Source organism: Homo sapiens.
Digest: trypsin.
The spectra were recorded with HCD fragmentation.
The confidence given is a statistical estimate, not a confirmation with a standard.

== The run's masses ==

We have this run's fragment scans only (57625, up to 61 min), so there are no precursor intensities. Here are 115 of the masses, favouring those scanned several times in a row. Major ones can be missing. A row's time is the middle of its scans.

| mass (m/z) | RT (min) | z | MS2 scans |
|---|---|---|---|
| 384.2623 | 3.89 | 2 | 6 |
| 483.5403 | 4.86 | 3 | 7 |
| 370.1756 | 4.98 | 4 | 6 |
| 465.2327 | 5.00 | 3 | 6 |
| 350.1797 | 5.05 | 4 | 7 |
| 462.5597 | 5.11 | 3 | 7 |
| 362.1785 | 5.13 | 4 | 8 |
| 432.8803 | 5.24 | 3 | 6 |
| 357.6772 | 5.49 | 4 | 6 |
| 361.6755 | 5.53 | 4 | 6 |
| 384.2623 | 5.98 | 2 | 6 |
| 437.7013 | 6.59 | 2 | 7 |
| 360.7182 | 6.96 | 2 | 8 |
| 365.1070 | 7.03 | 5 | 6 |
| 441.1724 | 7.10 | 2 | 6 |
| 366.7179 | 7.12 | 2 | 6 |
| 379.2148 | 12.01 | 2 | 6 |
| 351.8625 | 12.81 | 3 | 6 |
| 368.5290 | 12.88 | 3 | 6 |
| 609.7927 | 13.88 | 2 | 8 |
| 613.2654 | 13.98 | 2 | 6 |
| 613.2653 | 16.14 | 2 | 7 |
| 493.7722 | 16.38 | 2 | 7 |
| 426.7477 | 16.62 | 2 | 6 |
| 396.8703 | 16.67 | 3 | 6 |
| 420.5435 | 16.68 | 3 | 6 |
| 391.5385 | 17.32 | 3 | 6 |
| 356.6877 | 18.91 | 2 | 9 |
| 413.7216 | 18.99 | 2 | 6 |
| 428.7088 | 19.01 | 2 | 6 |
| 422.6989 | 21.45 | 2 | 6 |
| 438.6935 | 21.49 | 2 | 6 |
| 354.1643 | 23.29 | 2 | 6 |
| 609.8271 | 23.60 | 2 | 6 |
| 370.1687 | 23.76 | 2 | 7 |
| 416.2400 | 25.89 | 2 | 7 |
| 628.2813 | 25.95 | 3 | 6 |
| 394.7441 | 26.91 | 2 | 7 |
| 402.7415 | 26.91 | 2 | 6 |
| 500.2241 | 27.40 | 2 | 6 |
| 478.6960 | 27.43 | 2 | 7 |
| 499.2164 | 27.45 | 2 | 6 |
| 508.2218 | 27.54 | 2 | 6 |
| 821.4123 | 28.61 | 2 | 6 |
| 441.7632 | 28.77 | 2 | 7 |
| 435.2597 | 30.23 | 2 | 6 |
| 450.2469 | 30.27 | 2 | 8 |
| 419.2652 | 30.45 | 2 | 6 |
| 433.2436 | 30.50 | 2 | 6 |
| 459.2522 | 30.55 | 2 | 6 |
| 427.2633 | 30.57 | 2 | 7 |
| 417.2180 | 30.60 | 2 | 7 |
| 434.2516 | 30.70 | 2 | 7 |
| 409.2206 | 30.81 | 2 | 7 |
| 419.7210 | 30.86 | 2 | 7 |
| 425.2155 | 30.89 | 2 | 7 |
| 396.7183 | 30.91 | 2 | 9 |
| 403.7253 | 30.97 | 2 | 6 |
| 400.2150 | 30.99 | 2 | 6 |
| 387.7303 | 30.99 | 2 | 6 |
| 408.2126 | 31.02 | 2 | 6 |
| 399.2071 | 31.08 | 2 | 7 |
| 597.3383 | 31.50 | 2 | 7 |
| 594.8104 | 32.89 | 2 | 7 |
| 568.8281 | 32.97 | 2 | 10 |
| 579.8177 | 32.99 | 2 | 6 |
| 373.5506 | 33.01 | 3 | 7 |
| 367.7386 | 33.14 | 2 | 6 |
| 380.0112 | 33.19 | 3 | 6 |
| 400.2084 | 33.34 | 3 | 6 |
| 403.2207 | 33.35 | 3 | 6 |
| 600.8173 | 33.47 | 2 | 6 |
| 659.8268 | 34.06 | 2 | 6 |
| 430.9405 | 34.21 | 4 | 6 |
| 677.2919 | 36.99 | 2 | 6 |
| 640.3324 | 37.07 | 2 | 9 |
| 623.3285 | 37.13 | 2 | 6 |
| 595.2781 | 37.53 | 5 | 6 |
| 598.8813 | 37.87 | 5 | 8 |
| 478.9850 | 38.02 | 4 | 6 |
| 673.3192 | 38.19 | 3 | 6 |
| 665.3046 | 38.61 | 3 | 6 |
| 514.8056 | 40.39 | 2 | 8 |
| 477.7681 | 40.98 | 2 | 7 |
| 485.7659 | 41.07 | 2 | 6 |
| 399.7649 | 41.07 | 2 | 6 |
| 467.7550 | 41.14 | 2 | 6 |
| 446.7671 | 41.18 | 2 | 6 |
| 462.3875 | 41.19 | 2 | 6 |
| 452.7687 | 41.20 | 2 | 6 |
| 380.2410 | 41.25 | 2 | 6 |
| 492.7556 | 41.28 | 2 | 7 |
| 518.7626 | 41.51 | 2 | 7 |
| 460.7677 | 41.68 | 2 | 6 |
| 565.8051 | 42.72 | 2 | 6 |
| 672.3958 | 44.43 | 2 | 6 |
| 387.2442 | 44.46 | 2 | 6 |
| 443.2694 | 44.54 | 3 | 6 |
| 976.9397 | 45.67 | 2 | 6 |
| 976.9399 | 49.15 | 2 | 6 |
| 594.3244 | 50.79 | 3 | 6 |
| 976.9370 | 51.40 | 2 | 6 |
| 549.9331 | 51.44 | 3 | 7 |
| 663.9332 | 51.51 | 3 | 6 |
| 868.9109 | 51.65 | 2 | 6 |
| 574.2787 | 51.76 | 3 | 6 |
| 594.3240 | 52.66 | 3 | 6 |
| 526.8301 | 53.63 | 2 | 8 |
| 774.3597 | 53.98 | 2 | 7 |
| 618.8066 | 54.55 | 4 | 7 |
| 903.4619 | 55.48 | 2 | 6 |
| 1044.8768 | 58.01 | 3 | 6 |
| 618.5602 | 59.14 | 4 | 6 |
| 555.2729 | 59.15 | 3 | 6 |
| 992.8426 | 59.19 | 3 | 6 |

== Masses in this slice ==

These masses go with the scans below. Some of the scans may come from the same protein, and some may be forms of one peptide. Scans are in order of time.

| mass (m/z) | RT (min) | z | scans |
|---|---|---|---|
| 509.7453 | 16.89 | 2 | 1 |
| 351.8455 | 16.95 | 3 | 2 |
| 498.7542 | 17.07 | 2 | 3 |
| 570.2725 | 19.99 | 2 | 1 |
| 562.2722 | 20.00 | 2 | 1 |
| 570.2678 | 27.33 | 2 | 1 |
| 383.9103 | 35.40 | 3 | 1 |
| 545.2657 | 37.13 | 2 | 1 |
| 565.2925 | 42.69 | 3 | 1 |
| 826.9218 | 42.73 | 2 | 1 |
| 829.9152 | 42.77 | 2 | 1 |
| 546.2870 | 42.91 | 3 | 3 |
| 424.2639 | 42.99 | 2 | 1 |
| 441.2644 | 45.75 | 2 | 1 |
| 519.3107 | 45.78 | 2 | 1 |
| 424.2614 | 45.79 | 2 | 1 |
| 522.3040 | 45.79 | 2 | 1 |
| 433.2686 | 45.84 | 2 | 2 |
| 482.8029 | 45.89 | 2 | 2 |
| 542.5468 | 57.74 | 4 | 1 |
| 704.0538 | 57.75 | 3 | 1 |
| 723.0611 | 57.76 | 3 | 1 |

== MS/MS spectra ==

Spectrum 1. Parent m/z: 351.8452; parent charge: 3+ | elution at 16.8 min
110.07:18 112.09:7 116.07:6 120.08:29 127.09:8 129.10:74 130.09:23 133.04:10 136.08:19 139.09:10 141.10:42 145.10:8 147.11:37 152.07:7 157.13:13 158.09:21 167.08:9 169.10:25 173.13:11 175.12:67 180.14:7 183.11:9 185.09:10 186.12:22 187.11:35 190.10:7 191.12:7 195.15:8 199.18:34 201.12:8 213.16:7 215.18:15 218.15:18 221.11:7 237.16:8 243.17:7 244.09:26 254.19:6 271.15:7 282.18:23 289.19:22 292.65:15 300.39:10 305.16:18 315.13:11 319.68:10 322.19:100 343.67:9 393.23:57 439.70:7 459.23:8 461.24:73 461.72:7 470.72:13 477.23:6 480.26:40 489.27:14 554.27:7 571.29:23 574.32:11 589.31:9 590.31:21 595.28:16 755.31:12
First choice: LK[+57.0215]C[+57.0215]DSAFR (0.85); alternatively [+57.0215]-LKC[+57.0215]DSAFR (0.05)
The peaks do not settle the modification site.
Protein: Cyclic GMP-AMP synthase (CGAS, Q8N884)
Interpreted peaks (first sequence): 322.19 y2+ | 175.12 y1+ | 393.23 y3+ | 141.10 b2-H2O++ | 480.26 y4+ | 120.08 imm. F | 282.18 b2-NH3+ | 158.09 y1-NH3+ | 305.16 y2-NH3+ | 595.28 y5+ | 470.72 y7++ | 755.31 y6+ | 133.04 imm. C(cam) | 461.72 y7-H2O++ | 112.09 imm. R-NH3

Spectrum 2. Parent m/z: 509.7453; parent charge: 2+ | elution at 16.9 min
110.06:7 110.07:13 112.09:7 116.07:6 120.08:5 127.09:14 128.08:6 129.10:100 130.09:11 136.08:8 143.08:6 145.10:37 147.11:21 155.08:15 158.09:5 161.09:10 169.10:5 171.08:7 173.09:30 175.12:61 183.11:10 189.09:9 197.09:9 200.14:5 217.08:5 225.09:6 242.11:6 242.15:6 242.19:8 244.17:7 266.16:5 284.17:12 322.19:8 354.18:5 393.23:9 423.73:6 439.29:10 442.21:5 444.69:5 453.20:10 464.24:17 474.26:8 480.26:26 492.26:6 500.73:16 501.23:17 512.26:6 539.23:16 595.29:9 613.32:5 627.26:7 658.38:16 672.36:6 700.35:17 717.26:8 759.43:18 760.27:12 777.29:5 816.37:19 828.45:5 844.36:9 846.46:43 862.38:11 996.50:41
Compared with scan 1, the neutral mass is about 35.04 Da lighter. Recurring here: that scan's y1+, y2+, y3+ and y4+. Shifted by that mass, divided by the ion's charge: scan 1's y7++ to 453.20.
First choice: LKC[+57.0215]DSAFR and a sodium ion in place of a proton (+21.982 Da), position not fixed by the fragments (0.90)
Protein: Cyclic GMP-AMP synthase (CGAS, Q8N884)
Interpreted peaks: 175.12 y1+ | 480.26 y4+ | 816.37 a7+ | 501.23 precursor-NH3++ | 500.73 precursor-H2O++ | 539.23 b4+ | 760.27 y6-NH3+ | 453.20 y7++ | 393.23 y3+ | 844.36 b7+ | 242.19 b2+ | 322.19 y2+ | 112.09 imm. R-NH3 | 777.29 y6+ | 120.08 imm. F | 444.69 y7-NH3++ | 158.09 y1-NH3+

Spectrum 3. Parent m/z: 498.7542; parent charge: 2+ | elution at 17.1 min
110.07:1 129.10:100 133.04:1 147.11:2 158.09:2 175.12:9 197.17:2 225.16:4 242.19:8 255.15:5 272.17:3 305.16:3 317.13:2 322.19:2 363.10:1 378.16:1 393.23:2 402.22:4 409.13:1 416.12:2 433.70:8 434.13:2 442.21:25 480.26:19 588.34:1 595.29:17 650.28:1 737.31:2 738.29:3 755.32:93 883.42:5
Relative to scan 1, this peptide measures about 57.02 Da lighter. Shared peaks include that scan's y1+, y2+, y3+, y4+, y5+ and y6+. Shifted by that mass, divided by the ion's charge: that scan's y7++ to 442.21.
First choice: LKC[+57.0215]DSAFR (0.99)
Protein: Cyclic GMP-AMP synthase (CGAS, Q8N884)
Interpreted peaks: 755.32 y6+ | 442.21 y7++ | 480.26 y4+ | 595.29 y5+ | 175.12 y1+ | 242.19 b2+ | 433.70 y7-NH3++ | 883.42 y7+ | 402.22 b3+ | 225.16 b2-NH3+ | 738.29 y6-NH3+ | 305.16 y2-NH3+ | 158.09 y1-NH3+ | 322.19 y2+ | 737.31 y6-H2O+ | 434.13 internal C[+57.0215]DSA | 393.23 y3+ | 133.04 imm. C(cam) | 378.16 y6++ | 363.10 internal C[+57.0215]DS

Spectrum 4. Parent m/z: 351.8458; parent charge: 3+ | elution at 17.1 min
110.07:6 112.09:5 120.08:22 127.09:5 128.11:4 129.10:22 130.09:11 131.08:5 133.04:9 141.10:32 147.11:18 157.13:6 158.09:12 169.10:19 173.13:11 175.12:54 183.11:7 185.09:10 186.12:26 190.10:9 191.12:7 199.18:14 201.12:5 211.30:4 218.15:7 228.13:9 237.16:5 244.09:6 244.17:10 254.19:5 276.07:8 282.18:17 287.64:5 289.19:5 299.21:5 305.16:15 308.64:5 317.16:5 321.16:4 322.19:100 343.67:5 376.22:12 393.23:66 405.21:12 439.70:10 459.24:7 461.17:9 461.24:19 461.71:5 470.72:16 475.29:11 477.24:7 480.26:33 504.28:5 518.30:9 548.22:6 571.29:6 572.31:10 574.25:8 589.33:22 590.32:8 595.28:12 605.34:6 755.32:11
Same precursor as scan 1 and at about the same time. Recurring here: that scan's y1+, y2+, y3+, y4+, y5+, y6+ and y7++.
First choice: LK[+57.0215]C[+57.0215]DSAFR (0.70)
Protein: Cyclic GMP-AMP synthase (CGAS, Q8N884), if the peptide is right
Interpreted peaks: 322.19 y2+ | 393.23 y3+ | 175.12 y1+ | 480.26 y4+ | 141.10 b2-H2O++ | 120.08 imm. F | 282.18 b2-NH3+ | 470.72 y7++ | 305.16 y2-NH3+ | 158.09 y1-NH3+ | 595.28 y5+ | 755.32 y6+ | 133.04 imm. C(cam) | 276.07 internal C[+57.0215]D | 459.24 b3+ | 548.22 internal K[+57.0215]C[+57.0215]DS | 461.71 y7-H2O++ | 287.64 b4++ | 112.09 imm. R-NH3 | 299.21 b2+

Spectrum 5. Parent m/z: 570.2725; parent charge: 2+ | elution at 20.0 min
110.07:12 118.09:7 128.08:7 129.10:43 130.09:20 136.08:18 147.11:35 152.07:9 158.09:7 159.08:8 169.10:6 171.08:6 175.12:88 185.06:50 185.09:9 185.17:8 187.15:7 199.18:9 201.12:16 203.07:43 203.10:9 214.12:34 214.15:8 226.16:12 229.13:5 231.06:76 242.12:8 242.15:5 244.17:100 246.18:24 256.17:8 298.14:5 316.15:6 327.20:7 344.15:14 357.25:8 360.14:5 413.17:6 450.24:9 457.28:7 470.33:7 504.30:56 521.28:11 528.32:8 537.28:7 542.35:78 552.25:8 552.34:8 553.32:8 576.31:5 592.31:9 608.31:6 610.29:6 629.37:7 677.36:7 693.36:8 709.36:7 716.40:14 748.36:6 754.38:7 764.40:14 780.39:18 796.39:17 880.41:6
First choice: DDISTAAGM[+31.9898]VK (0.85)
Protein: Cyclic GMP-AMP synthase (CGAS, Q8N884)
Interpreted peaks: 231.06 b2+ | 129.10 y1-H2O+ | 203.07 a2+ | 147.11 y1+ | 246.18 y2+ | 130.09 y1-NH3+ | 796.39 y8+ | 344.15 b3+ | 709.36 y7+ | 537.28 y5+ | 608.31 y6+ | 316.15 a3+ | 413.17 b4-H2O+

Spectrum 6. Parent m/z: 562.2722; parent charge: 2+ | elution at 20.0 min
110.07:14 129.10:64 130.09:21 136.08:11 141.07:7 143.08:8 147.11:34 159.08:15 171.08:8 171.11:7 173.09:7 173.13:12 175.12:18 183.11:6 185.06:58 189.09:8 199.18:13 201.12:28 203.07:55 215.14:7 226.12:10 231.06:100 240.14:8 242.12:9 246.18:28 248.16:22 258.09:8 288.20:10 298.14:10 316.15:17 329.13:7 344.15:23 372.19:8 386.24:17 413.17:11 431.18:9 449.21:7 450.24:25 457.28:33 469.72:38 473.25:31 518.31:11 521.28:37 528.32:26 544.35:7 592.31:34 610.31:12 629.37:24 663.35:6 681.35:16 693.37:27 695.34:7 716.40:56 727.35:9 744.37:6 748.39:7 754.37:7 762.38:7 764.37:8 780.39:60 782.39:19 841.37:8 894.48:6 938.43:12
Relative to scan 5, the neutral mass is about 16.00 Da lighter. Shared peaks include scan 5's b2+, b3+, y1+ and y2+. Moved by the same mass: scan 5's y5+ to 521.28, y6+ to 592.31, y7+ to 693.37, y8+ to 780.39.
First choice: DDISTAAGM[+15.9949]VK (0.99)
Protein: Cyclic GMP-AMP synthase (CGAS, Q8N884)
Interpreted peaks: 231.06 b2+ | 129.10 y1-H2O+ | 780.39 y8+ | 716.40 y8-CH4SO+ | 203.07 a2+ | 521.28 y5+ | 147.11 y1+ | 592.31 y6+ | 457.28 y5-CH4SO+ | 246.18 y2+ | 693.37 y7+ | 528.32 y6-CH4SO+ | 450.24 y4+ | 629.37 y7-CH4SO+ | 344.15 b3+ | 130.09 y1-NH3+ | 386.24 y4-CH4SO+ | 316.15 a3+ | 413.17 b4-H2O+ | 431.18 b4+ | 762.38 y8-H2O+

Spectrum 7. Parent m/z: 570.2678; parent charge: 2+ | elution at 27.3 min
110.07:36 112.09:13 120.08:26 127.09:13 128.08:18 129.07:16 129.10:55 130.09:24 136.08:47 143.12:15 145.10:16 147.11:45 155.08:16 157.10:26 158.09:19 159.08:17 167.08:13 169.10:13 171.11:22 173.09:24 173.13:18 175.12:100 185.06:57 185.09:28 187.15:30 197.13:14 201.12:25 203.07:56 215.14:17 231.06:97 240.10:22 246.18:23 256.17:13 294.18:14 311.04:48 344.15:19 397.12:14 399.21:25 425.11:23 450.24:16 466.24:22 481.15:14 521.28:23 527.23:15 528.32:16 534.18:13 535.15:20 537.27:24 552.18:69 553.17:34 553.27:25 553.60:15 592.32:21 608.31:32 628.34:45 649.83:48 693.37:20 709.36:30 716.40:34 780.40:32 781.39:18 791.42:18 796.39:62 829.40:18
The same precursor as scan 5, but 7 min later. Shared peaks include that scan's b2+, b3+, y1+, y2+, y5+, y6+, y7+ and y8+.
First choice: DDISTAAGM[+31.9898]VK (0.85)
Protein: Cyclic GMP-AMP synthase (CGAS, Q8N884)
Interpreted peaks: 231.06 b2+ | 796.39 y8+ | 203.07 a2+ | 129.10 y1-H2O+ | 147.11 y1+ | 608.31 y6+ | 709.36 y7+ | 130.09 y1-NH3+ | 537.27 y5+ | 246.18 y2+ | 466.24 y4+ | 344.15 b3+

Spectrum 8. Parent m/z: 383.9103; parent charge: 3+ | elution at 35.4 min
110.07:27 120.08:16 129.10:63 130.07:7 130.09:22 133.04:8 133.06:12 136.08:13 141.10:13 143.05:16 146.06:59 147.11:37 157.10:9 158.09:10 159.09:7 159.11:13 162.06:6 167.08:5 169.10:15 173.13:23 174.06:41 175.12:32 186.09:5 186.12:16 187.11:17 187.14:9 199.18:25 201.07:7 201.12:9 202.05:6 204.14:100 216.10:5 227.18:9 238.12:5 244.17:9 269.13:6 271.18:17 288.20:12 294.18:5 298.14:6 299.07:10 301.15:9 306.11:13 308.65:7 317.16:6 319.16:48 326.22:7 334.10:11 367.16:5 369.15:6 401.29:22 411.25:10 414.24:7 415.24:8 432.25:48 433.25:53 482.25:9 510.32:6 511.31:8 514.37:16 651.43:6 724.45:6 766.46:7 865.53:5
First choice: KGVVDHLLLR (0.99)
Protein: Cyclic GMP-AMP synthase (CGAS, Q8N884)
Interpreted peaks: 175.12 y1+ | 110.07 imm. H | 401.29 y3+ | 271.18 y2-NH3+ | 186.12 b2+ | 514.37 y4+ | 169.10 b2-NH3+ | 288.20 y2+ | 158.09 y1-NH3+ | 511.31 y9++ | 766.46 y6+ | 326.22 y5++ | 651.43 y5+ | 865.53 y7+

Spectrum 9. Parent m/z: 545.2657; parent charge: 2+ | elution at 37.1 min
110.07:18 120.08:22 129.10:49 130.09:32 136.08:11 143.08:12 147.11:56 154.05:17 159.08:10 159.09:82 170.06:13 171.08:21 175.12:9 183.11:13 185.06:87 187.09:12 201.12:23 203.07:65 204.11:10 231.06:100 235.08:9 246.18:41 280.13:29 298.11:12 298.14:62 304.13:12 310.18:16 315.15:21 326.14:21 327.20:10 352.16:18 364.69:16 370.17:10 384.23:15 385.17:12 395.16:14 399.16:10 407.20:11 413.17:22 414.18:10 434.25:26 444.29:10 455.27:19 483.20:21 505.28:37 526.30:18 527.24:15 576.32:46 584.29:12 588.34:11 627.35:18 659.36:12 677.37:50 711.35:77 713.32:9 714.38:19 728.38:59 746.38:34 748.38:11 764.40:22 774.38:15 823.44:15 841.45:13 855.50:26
First choice: DDIS[-18.0106]TAAGMVK (0.45); alternatively DDIST[-18.0106]AAGMVK (0.10); alternatively D[-18.0106]DISTAAGMVK (0.05); alternatively DD[-18.0106]ISTAAGMVK (0.05)
The peaks do not settle the modification site.
Protein: Cyclic GMP-AMP synthase (CGAS, Q8N884), if the peptide is right
Interpreted peaks (first sequence): 231.06 b2+ | 203.07 a2+ | 298.14 internal DIS[-18.0106] | 728.38 y8-H2O+ | 147.11 y1+ | 677.37 y7+ | 129.10 y1-H2O+ | 576.32 y6+ | 246.18 y2+ | 505.28 y5+ | 746.38 y8+ | 130.09 y1-NH3+ | 280.13 internal DIS[-18.0106]-H2O | 434.25 y4+ | 413.17 b4+ | 326.14 b3-H2O+ | 171.08 internal S[-18.0106]T | 364.69 y8-H2O++ | 395.16 b4-H2O+ | 841.45 y9-H2O+ | 183.11 internal IS[-18.0106] | 659.36 y7-H2O+ | 143.08 internal AA | 385.17 a4+ | 713.32 b8+

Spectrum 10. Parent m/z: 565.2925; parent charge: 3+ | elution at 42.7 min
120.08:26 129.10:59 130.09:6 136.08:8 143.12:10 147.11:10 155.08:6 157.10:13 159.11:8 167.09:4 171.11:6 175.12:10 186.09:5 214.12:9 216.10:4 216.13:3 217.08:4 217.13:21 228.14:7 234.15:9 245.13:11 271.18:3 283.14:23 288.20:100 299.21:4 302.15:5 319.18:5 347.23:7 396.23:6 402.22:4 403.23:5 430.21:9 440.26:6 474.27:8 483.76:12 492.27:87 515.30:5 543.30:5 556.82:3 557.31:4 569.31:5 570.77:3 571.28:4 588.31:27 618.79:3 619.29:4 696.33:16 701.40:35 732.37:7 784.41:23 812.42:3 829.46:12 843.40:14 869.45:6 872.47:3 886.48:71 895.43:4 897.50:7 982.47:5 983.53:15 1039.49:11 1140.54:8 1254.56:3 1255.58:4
First choice: GVGLLNTGSYYEH[+57.0215]VK (0.70)
Protein: Cyclic GMP-AMP synthase (CGAS, Q8N884), if the peptide is right
Interpreted peaks: 129.10 a2+ | 157.10 b2+ | 1039.49 y8+ | 147.11 y1+ | 214.12 b3+ | 136.08 imm. Y | 1140.54 y9+ | 732.37 y5+ | 440.26 y3+ | 130.09 y1-NH3+ | 982.47 y7+ | 569.31 y4+ | 895.43 y6+ | 619.29 y10-NH3++ | 571.28 y9++ isotope | 618.79 y10-H2O++ | 570.77 y9++

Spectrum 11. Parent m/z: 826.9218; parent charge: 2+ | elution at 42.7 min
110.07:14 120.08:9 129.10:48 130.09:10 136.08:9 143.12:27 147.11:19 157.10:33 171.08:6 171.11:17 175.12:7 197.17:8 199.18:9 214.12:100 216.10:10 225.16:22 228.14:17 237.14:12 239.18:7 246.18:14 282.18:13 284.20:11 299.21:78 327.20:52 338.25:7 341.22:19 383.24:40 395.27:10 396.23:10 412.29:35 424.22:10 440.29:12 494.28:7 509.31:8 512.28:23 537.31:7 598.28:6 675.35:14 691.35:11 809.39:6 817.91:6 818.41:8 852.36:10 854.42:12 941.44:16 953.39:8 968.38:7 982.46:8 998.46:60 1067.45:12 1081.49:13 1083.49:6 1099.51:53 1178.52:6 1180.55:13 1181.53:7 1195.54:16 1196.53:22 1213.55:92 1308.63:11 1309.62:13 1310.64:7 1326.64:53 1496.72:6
First choice: unassigned

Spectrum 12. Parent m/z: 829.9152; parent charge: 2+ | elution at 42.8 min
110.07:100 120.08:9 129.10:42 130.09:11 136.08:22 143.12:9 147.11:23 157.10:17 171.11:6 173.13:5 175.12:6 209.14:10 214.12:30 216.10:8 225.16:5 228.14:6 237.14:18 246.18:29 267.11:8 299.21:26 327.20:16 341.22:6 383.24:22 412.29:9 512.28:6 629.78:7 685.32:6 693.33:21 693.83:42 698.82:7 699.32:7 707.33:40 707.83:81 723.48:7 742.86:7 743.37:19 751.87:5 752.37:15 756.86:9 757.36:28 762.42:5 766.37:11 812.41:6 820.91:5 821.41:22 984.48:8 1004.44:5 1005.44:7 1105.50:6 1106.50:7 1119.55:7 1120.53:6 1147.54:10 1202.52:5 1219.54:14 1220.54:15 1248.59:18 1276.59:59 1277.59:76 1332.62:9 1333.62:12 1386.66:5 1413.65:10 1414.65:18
First choice: no peptide assigned

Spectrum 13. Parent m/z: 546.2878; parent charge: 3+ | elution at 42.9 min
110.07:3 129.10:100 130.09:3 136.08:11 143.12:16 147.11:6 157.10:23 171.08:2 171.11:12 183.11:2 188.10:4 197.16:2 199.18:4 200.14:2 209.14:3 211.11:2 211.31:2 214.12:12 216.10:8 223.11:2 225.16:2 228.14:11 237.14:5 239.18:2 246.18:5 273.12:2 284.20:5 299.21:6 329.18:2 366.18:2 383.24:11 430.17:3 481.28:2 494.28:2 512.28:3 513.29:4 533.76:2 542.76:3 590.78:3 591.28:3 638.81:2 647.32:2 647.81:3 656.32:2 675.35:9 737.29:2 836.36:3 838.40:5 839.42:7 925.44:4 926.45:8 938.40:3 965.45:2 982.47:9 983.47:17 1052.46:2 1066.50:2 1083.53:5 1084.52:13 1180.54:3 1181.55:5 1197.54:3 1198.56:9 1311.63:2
First choice: GVGLLNTGSYYEHVK (0.99)
Protein: Cyclic GMP-AMP synthase (CGAS, Q8N884)
Interpreted peaks: 129.10 a2+ | 157.10 b2+ | 143.12 internal GL-CO | 214.12 b3+ | 171.11 internal GL | 228.14 internal LN | 136.08 imm. Y | 383.24 y3+ | 982.47 y8+ | 675.35 y5+ | 216.10 internal NT | 147.11 y1+ | 237.14 internal HV | 284.20 internal GLL | 246.18 y2+ | 1181.55 y10-NH3+ isotope | 925.44 y7+ | 188.10 internal NT-CO | 512.28 y4+ | 1180.54 y10-NH3+ | 430.17 internal YEH | 110.07 imm. H | 130.09 y1-NH3+ | 209.14 internal HV-CO | 200.14 internal LN-CO | 1066.50 y9-NH3+ | 329.18 internal LNT | 273.12 internal NTG | 366.18 internal EHV | 965.45 y8-NH3+ | 494.28 y4-H2O+

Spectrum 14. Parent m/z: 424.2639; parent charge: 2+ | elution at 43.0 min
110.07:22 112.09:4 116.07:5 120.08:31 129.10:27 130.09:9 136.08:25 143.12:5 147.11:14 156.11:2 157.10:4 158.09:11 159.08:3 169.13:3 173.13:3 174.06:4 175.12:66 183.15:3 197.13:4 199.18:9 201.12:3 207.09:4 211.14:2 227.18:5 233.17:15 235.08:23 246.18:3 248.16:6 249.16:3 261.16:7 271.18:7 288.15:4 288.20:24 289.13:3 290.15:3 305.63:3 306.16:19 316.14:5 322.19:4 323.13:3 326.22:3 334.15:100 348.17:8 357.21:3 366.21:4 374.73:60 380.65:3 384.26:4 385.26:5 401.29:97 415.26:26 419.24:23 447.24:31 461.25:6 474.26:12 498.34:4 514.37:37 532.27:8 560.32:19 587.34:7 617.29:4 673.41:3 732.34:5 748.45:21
Relative to scan 8, this peptide measures about 302.20 Da lighter. Recurring here: scan 8's y1+, y2+, y3+, y4+ and y5++.
First choice: VD[-18.0106]HLLLR (0.90)
Protein: Cyclic GMP-AMP synthase (CGAS, Q8N884) (or a close relative)
Interpreted peaks: 334.15 b3+ | 401.29 y3+ | 175.12 y1+ | 374.73 y6++ | 514.37 y4+ | 447.24 b4+ | 415.26 precursor-H2O++ | 288.20 y2+ | 419.24 a4+ | 235.08 internal D[-18.0106]H | 110.07 imm. H | 748.45 y6+ | 560.32 b5+ | 306.16 a3+ | 158.09 y1-NH3+ | 199.18 internal LL-CO | 348.17 internal D[-18.0106]HL | 271.18 y2-NH3+ | 461.25 internal D[-18.0106]HLL | 316.14 b3-H2O+ | 227.18 internal LL | 207.09 internal D[-18.0106]H-CO | 112.09 imm. R-NH3 | 384.26 y3-NH3+ | 366.21 y6-NH3++ | 673.41 b6+ | 326.22 y5++

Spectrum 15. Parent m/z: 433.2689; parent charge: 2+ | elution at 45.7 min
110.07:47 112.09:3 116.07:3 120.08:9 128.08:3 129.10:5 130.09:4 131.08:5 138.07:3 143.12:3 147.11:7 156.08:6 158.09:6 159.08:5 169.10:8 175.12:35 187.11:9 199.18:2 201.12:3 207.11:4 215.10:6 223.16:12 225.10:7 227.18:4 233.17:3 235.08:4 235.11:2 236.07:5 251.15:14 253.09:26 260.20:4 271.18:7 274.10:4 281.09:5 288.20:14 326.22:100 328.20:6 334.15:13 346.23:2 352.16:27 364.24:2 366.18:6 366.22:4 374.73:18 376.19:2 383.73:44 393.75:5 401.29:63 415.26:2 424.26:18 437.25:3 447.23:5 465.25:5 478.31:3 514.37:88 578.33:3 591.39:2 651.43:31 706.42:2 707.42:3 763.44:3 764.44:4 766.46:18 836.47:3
Relative to scan 14, this peptide measures about 18.01 Da heavier. Shared peaks include that scan's y1+, y2+, y3+, y4+ and y5++. Shifted by that mass, divided by the ion's charge: scan 14's b3+ to 352.16, b4+ to 465.25, b5+ to 578.33, y6+ to 766.46, y6++ to 383.73.
First choice: VDHLLLR (0.99)
Protein: Cyclic GMP-AMP synthase (CGAS, Q8N884) (or a close relative)
Interpreted peaks: 326.22 y5++ | 514.37 y4+ | 401.29 y3+ | 110.07 imm. H | 383.73 y6++ | 175.12 y1+ | 651.43 y5+ | 352.16 b3+ | 253.09 internal DH | 766.46 y6+ | 424.26 precursor-H2O++ | 374.73 y6-H2O++ | 251.15 internal HL | 288.20 y2+ | 334.15 b3-H2O+ | 223.16 internal HL-CO | 187.11 a2+ | 271.18 y2-NH3+ | 225.10 internal DH-CO | 366.18 internal DHL | 158.09 y1-NH3+ | 215.10 b2+ | 465.25 b4+ | 447.23 b4-H2O+ | 227.18 internal LL | 437.25 a4+ | 578.33 b5+ | 112.09 imm. R-NH3 | 199.18 internal LL-CO | 364.24 internal HLL
Likely co-fragmented peptide: TGDLFAIK, charge 2, m/z 432.75; its peaks: 147.11 y1+ | 159.08 b2+ | 260.20 y2+ | 274.10 b3+ | 478.31 y4+ | 591.39 y5+ | 706.42 y6+ | 763.44 y7+

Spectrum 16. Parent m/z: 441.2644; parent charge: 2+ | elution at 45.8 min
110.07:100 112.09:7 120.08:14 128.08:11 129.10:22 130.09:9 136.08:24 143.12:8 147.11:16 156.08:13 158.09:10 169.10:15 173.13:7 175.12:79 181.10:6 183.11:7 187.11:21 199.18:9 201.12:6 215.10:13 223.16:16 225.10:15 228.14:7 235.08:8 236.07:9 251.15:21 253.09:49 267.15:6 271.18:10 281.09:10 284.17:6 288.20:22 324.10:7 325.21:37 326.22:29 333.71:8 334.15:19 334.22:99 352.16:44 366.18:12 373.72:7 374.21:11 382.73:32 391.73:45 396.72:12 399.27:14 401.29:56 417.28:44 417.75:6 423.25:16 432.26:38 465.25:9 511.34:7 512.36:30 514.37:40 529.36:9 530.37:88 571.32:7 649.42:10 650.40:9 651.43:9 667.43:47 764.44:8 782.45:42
First choice: unidentified

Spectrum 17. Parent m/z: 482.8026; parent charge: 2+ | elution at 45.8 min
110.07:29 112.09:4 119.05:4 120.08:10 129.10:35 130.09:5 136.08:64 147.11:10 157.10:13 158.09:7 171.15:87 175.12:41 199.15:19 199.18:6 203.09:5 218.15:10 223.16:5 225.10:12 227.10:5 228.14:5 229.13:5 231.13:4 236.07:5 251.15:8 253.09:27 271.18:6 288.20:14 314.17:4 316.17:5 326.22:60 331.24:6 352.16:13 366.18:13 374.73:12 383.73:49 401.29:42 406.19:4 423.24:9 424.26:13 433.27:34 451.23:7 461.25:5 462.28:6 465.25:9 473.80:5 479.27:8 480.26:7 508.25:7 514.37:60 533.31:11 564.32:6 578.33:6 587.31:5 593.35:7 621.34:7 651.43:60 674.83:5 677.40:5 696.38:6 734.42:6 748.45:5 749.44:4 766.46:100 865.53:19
Relative to scan 15, this peptide measures about 99.07 Da heavier. The peaks in common include scan 15's y1+, y2+, y3+, y4+, y5+, y5++, y6+ and y6++. Shifted by that mass: that scan's b2+ to 314.17 (b3+ here), b3+ to 451.23 (b4+ here), b4+ to 564.32 (b5+ here), b5+ to 677.40 (b6+ here).
First choice: VVDHLLLR (0.99)
Protein: Cyclic GMP-AMP synthase (CGAS, Q8N884)
Interpreted peaks: 766.46 y6+ | 171.15 a2+ | 651.43 y5+ | 326.22 y5++ | 514.37 y4+ | 383.73 y6++ | 401.29 y3+ | 175.12 y1+ | 433.27 y7++ | 110.07 imm. H | 253.09 internal DH | 865.53 y7+ | 199.15 b2+ | 288.20 y2+ | 424.26 y7-H2O++ | 352.16 internal VDH | 366.18 internal DHL | 374.73 y6-H2O++ | 225.10 internal DH-CO | 465.25 internal VDHL | 423.24 a4+ | 251.15 internal HL | 479.27 internal DHLL | 451.23 b4+ | 158.09 y1-NH3+ | 271.18 y2-NH3+ | 564.32 b5+ | 473.80 precursor-H2O++ | 223.16 internal HL-CO | 748.45 y6-H2O+ | 677.40 b6+ | 314.17 b3+ | 112.09 imm. R-NH3

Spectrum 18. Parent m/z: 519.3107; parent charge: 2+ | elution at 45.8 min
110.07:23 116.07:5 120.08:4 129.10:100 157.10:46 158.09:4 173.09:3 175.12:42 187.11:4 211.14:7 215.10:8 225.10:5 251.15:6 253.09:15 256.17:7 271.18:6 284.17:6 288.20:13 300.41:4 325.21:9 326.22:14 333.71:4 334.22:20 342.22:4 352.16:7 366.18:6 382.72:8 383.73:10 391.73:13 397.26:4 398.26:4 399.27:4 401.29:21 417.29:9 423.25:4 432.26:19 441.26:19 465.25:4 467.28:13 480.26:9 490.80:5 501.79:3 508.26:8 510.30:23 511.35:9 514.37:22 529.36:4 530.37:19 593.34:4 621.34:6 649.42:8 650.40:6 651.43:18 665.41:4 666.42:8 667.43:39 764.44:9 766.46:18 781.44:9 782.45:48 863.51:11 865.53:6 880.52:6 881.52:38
First choice: no reliable match

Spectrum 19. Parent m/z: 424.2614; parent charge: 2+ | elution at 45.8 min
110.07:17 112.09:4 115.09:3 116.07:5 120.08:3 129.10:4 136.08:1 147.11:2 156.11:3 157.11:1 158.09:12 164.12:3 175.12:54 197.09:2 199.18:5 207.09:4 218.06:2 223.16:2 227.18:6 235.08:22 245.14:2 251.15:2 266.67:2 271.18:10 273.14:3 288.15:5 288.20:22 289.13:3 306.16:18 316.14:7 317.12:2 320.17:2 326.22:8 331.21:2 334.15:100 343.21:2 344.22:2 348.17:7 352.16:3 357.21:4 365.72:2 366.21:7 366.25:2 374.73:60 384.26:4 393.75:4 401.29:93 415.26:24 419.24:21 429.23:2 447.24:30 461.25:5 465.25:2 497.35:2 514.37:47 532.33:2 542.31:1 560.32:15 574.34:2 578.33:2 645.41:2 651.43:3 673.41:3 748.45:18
The same precursor as scan 14, but 3 min later. Shared peaks include that scan's b6+, y1+, y2+, y3+, y4+, y5++, y6+ and y6++.
First choice: VD[-18.0106]HLLLR (0.90)
Protein: Cyclic GMP-AMP synthase (CGAS, Q8N884) (or a close relative)
Interpreted peaks: 334.15 b3+ | 401.29 y3+ | 374.73 y6++ | 175.12 y1+ | 514.37 y4+ | 447.24 b4+ | 415.26 precursor-H2O++ | 288.20 y2+ | 235.08 internal D[-18.0106]H | 419.24 a4+ | 748.45 y6+ | 306.16 a3+ | 110.07 imm. H | 560.32 b5+ | 158.09 y1-NH3+ | 271.18 y2-NH3+ | 326.22 y5++ | 316.14 b3-H2O+ | 348.17 internal D[-18.0106]HL | 366.21 y6-NH3++ | 227.18 internal LL | 461.25 internal D[-18.0106]HLL | 199.18 internal LL-CO | 207.09 internal D[-18.0106]H-CO | 112.09 imm. R-NH3 | 384.26 y3-NH3+ | 651.43 y5+ | 673.41 b6+ | 532.33 a5+ | 365.72 y6-H2O++ | 251.15 internal HL | 197.09 b2+ | 429.23 b4-H2O+ | 497.35 y4-NH3+ | 223.16 internal HL-CO | 645.41 a6+ | 542.31 b5-H2O+ | 157.11 y1-H2O+

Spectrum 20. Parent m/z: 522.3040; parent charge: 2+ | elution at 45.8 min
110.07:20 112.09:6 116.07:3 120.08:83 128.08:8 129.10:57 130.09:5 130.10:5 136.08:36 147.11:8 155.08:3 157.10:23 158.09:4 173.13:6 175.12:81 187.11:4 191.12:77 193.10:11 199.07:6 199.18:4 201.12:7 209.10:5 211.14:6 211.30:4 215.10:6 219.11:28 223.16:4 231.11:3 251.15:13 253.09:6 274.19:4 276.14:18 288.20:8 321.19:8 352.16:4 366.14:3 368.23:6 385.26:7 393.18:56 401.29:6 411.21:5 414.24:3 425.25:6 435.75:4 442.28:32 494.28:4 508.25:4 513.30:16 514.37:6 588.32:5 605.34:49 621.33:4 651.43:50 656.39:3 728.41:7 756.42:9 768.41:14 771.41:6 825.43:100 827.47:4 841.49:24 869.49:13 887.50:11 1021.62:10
Compared with scan 17, the neutral mass is about 79.00 Da heavier. Recurring here: scan 17's y1+, y2+, y3+, y4+ and y5+. Moved by the same mass: that scan's b3+ to 393.18 (b4+ here).
First choice: GVVDHLLLR + a sodium ion in place of a proton (+21.982 Da) (site open) (0.90)
Protein: Cyclic GMP-AMP synthase (CGAS, Q8N884)
Interpreted peaks: 175.12 y1+ | 129.10 a2+ | 393.18 b4+ | 651.43 y5+ | 841.49 a8+ | 157.10 b2+ | 110.07 imm. H | 513.30 precursor-H2O++ | 869.49 b8+ | 887.50 y7+ | 288.20 y2+ | 401.29 y3+ | 771.41 y6-NH3+ | 112.09 imm. R-NH3 | 514.37 y4+ | 158.09 y1-NH3+ | 435.75 y7-NH3++

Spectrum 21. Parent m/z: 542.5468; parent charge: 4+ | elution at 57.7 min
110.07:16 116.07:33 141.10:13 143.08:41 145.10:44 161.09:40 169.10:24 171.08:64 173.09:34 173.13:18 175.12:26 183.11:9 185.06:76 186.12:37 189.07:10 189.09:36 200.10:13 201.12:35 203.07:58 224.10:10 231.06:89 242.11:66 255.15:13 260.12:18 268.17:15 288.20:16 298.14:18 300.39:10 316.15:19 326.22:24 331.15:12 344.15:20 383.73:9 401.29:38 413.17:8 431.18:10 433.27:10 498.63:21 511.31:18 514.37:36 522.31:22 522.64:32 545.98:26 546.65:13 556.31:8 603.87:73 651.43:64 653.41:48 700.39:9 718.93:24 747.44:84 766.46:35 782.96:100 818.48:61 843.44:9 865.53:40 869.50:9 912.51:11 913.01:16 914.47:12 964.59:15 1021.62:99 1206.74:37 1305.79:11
Compared with scan 8, the neutral mass is about 1017.45 Da heavier. The peaks in common include that scan's y2+, y3+, y4+, y5+, y5++, y6+, y7+ and y9++.
First choice: DDISTAAGMVK[+57.0215]GVVDHLLLR (0.90)
Protein: Cyclic GMP-AMP synthase (CGAS, Q8N884)
Interpreted peaks: 782.96 y14++ | 1021.62 y9+ | 231.06 b2+ | 747.44 y13++ | 603.87 y10++ | 242.11 internal STA-H2O | 171.08 internal ST-H2O | 651.43 y5+ | 818.48 y15++ | 203.07 a2+ | 653.41 y11++ | 145.10 internal TA-CO | 143.08 internal AA | 161.09 internal ST-CO | 865.53 y7+ | 401.29 y3+ | 1206.74 y10+ | 189.09 internal ST | 514.37 y4+ | 201.12 internal IS | 766.46 y6+ | 173.09 internal TA | 522.64 y14+++ isotope | 175.12 y1+ | 545.98 y15+++ | 718.93 y12++ | 326.22 y5++ | 522.31 y14+++ | 498.63 y13+++ | 344.15 b3+ | 316.15 a3+ | 511.31 y9++ | 173.13 internal IS-CO | 260.12 internal STA | 110.07 imm. H | 913.01 y17++ isotope | 288.20 y2+ | 964.59 y8+ | 200.10 internal AAG | 331.15 internal AAGM | 912.51 y17++ | 1305.79 y11+ | 189.07 internal GM | 433.27 y7++ | 431.18 b4+ | 383.73 y6++ | 183.11 internal IS-H2O | 413.17 b4-H2O+

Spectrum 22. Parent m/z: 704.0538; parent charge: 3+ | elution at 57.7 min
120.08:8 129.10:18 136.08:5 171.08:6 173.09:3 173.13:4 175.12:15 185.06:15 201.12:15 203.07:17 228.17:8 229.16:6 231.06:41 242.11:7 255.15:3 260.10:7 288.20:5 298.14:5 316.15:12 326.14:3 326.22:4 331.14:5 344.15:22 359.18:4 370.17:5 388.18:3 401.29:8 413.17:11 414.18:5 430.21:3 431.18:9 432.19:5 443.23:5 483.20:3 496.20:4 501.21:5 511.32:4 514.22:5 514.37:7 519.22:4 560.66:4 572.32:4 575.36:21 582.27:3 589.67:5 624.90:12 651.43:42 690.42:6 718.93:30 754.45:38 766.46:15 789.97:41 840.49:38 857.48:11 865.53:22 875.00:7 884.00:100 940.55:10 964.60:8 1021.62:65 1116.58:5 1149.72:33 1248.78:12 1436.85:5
Against scan 21, this peptide measures about 57.02 Da lighter. Recurring here: that scan's y4+, y5+, y5++, y6+, y7+, y8+, y9+ and y9++. Moved by the same mass, divided by the ion's charge: that scan's y10+ to 1149.72, y10++ to 575.36, y11+ to 1248.78, y11++ to 624.90, y12++ to 690.42.
First choice: DDISTAAGMVKGVVDHLLLR (0.99)
Protein: Cyclic GMP-AMP synthase (CGAS, Q8N884)
Interpreted peaks: 884.00 y17++ | 1021.62 y9+ | 651.43 y5+ | 789.97 y15++ | 231.06 b2+ | 840.49 y16++ | 754.45 y14++ | 1149.72 y10+ | 718.93 y13++ | 865.53 y7+ | 344.15 b3+ | 575.36 y10++ | 203.07 a2+ | 766.46 y6+ | 201.12 internal IS | 175.12 y1+ | 624.90 y11++ | 1248.78 y11+ | 316.15 a3+ | 413.17 b4-H2O+ | 940.55 y18++ | 431.18 b4+ | 401.29 y3+ | 964.60 y8+ | 228.17 internal VK | 514.37 y4+ | 875.00 y17-H2O++ | 690.42 y12++ | 288.20 y2+ | 514.22 b5-H2O+ | 1436.85 y13+ | 589.67 y17+++ | 173.13 internal IS-CO | 511.32 y9++ | 326.22 y5++ | 173.09 internal TA | 326.14 b3-H2O+

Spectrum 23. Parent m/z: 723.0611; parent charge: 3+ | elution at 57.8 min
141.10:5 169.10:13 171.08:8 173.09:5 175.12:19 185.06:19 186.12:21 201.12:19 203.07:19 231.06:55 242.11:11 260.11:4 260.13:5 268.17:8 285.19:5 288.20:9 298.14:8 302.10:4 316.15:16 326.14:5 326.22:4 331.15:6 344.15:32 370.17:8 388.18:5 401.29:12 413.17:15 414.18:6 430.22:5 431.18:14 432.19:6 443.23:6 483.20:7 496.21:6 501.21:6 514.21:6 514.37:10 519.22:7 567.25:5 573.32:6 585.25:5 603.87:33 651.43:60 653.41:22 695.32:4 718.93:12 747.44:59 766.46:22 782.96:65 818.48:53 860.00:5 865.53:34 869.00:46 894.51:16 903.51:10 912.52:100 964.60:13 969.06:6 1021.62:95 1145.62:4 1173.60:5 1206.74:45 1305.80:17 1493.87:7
The same neutral mass as scan 21, at another charge and at about the same time. Shared peaks include scan 21's y10++, y11+, y11++, y12++, y13++, y14++, y15++ and y17++.
First choice: DDISTAAGMVK[+57.0215]GVVDHLLLR (0.90)
Protein: Cyclic GMP-AMP synthase (CGAS, Q8N884)
Interpreted peaks: 912.52 y17++ | 1021.62 y9+ | 782.96 y14++ | 651.43 y5+ | 747.44 y13++ | 231.06 b2+ | 818.48 y15++ | 869.00 y16++ | 1206.74 y10+ | 865.53 y7+ | 603.87 y10++ | 344.15 b3+ | 766.46 y6+ | 653.41 y11++ | 203.07 a2+ | 175.12 y1+ | 201.12 internal IS | 1305.80 y11+ | 316.15 a3+ | 413.17 b4-H2O+ | 431.18 b4+ | 964.60 y8+ | 718.93 y12++ | 401.29 y3+ | 903.51 y17-H2O++ | 514.37 y4+ | 288.20 y2+ | 1493.87 y13+ | 969.06 y18++ | 514.21 b5-H2O+ | 860.00 y16-H2O++ | 285.19 internal VK[+57.0215] | 326.14 b3-H2O+ | 173.09 internal TA | 326.22 y5++ | 260.11 internal AGM

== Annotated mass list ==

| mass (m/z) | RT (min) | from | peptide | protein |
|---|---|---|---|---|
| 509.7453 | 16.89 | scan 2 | LKC[+57.0215]DSAFR and a sodium ion in place of a proton (+21.982 Da), position not fixed by the fragments | CGAS |
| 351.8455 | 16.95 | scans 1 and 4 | LK[+57.0215]C[+57.0215]DSAFR (site uncertain) | CGAS |
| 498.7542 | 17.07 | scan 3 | LKC[+57.0215]DSAFR | CGAS |
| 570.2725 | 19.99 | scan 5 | DDISTAAGM[+31.9898]VK | CGAS |
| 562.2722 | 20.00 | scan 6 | DDISTAAGM[+15.9949]VK | CGAS |
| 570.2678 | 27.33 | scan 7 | DDISTAAGM[+31.9898]VK | CGAS |
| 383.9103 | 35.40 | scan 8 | KGVVDHLLLR | CGAS |
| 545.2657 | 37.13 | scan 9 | DDIS[-18.0106]TAAGMVK (only a guess) | CGAS, if the peptide is right |
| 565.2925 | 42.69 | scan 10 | GVGLLNTGSYYEH[+57.0215]VK (uncertain) | CGAS, if the peptide is right |
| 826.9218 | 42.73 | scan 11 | unassigned | - |
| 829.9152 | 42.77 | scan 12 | unassigned | - |
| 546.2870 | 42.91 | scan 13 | GVGLLNTGSYYEHVK | CGAS |
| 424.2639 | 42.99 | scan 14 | VD[-18.0106]HLLLR | CGAS (or a close relative) |
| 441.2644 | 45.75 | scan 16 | unassigned | - |
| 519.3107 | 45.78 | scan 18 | unassigned | - |
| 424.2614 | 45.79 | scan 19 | VD[-18.0106]HLLLR | CGAS (or a close relative) |
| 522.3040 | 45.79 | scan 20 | GVVDHLLLR and a sodium ion in place of a proton (+21.982 Da), position not fixed by the fragments | CGAS |
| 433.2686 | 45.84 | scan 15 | VDHLLLR | CGAS (or a close relative) |
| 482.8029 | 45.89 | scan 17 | VVDHLLLR | CGAS |
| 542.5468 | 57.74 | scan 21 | DDISTAAGMVK[+57.0215]GVVDHLLLR | CGAS |
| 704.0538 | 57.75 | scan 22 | DDISTAAGMVKGVVDHLLLR | CGAS |
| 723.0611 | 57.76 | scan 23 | DDISTAAGMVK[+57.0215]GVVDHLLLR | CGAS |

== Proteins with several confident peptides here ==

- Scans 1, 2, 3, 5, 6, 7, 8, 13, 14, 15, 17, 19, 20, 21, 22 and 23: 8 peptides of Cyclic GMP-AMP synthase (CGAS, Q8N884). These scans cover residues 177-219 of its 522 residues. 1 of the peptides could also come from a close relative. Scans 4, 9 and 10 may belong here too.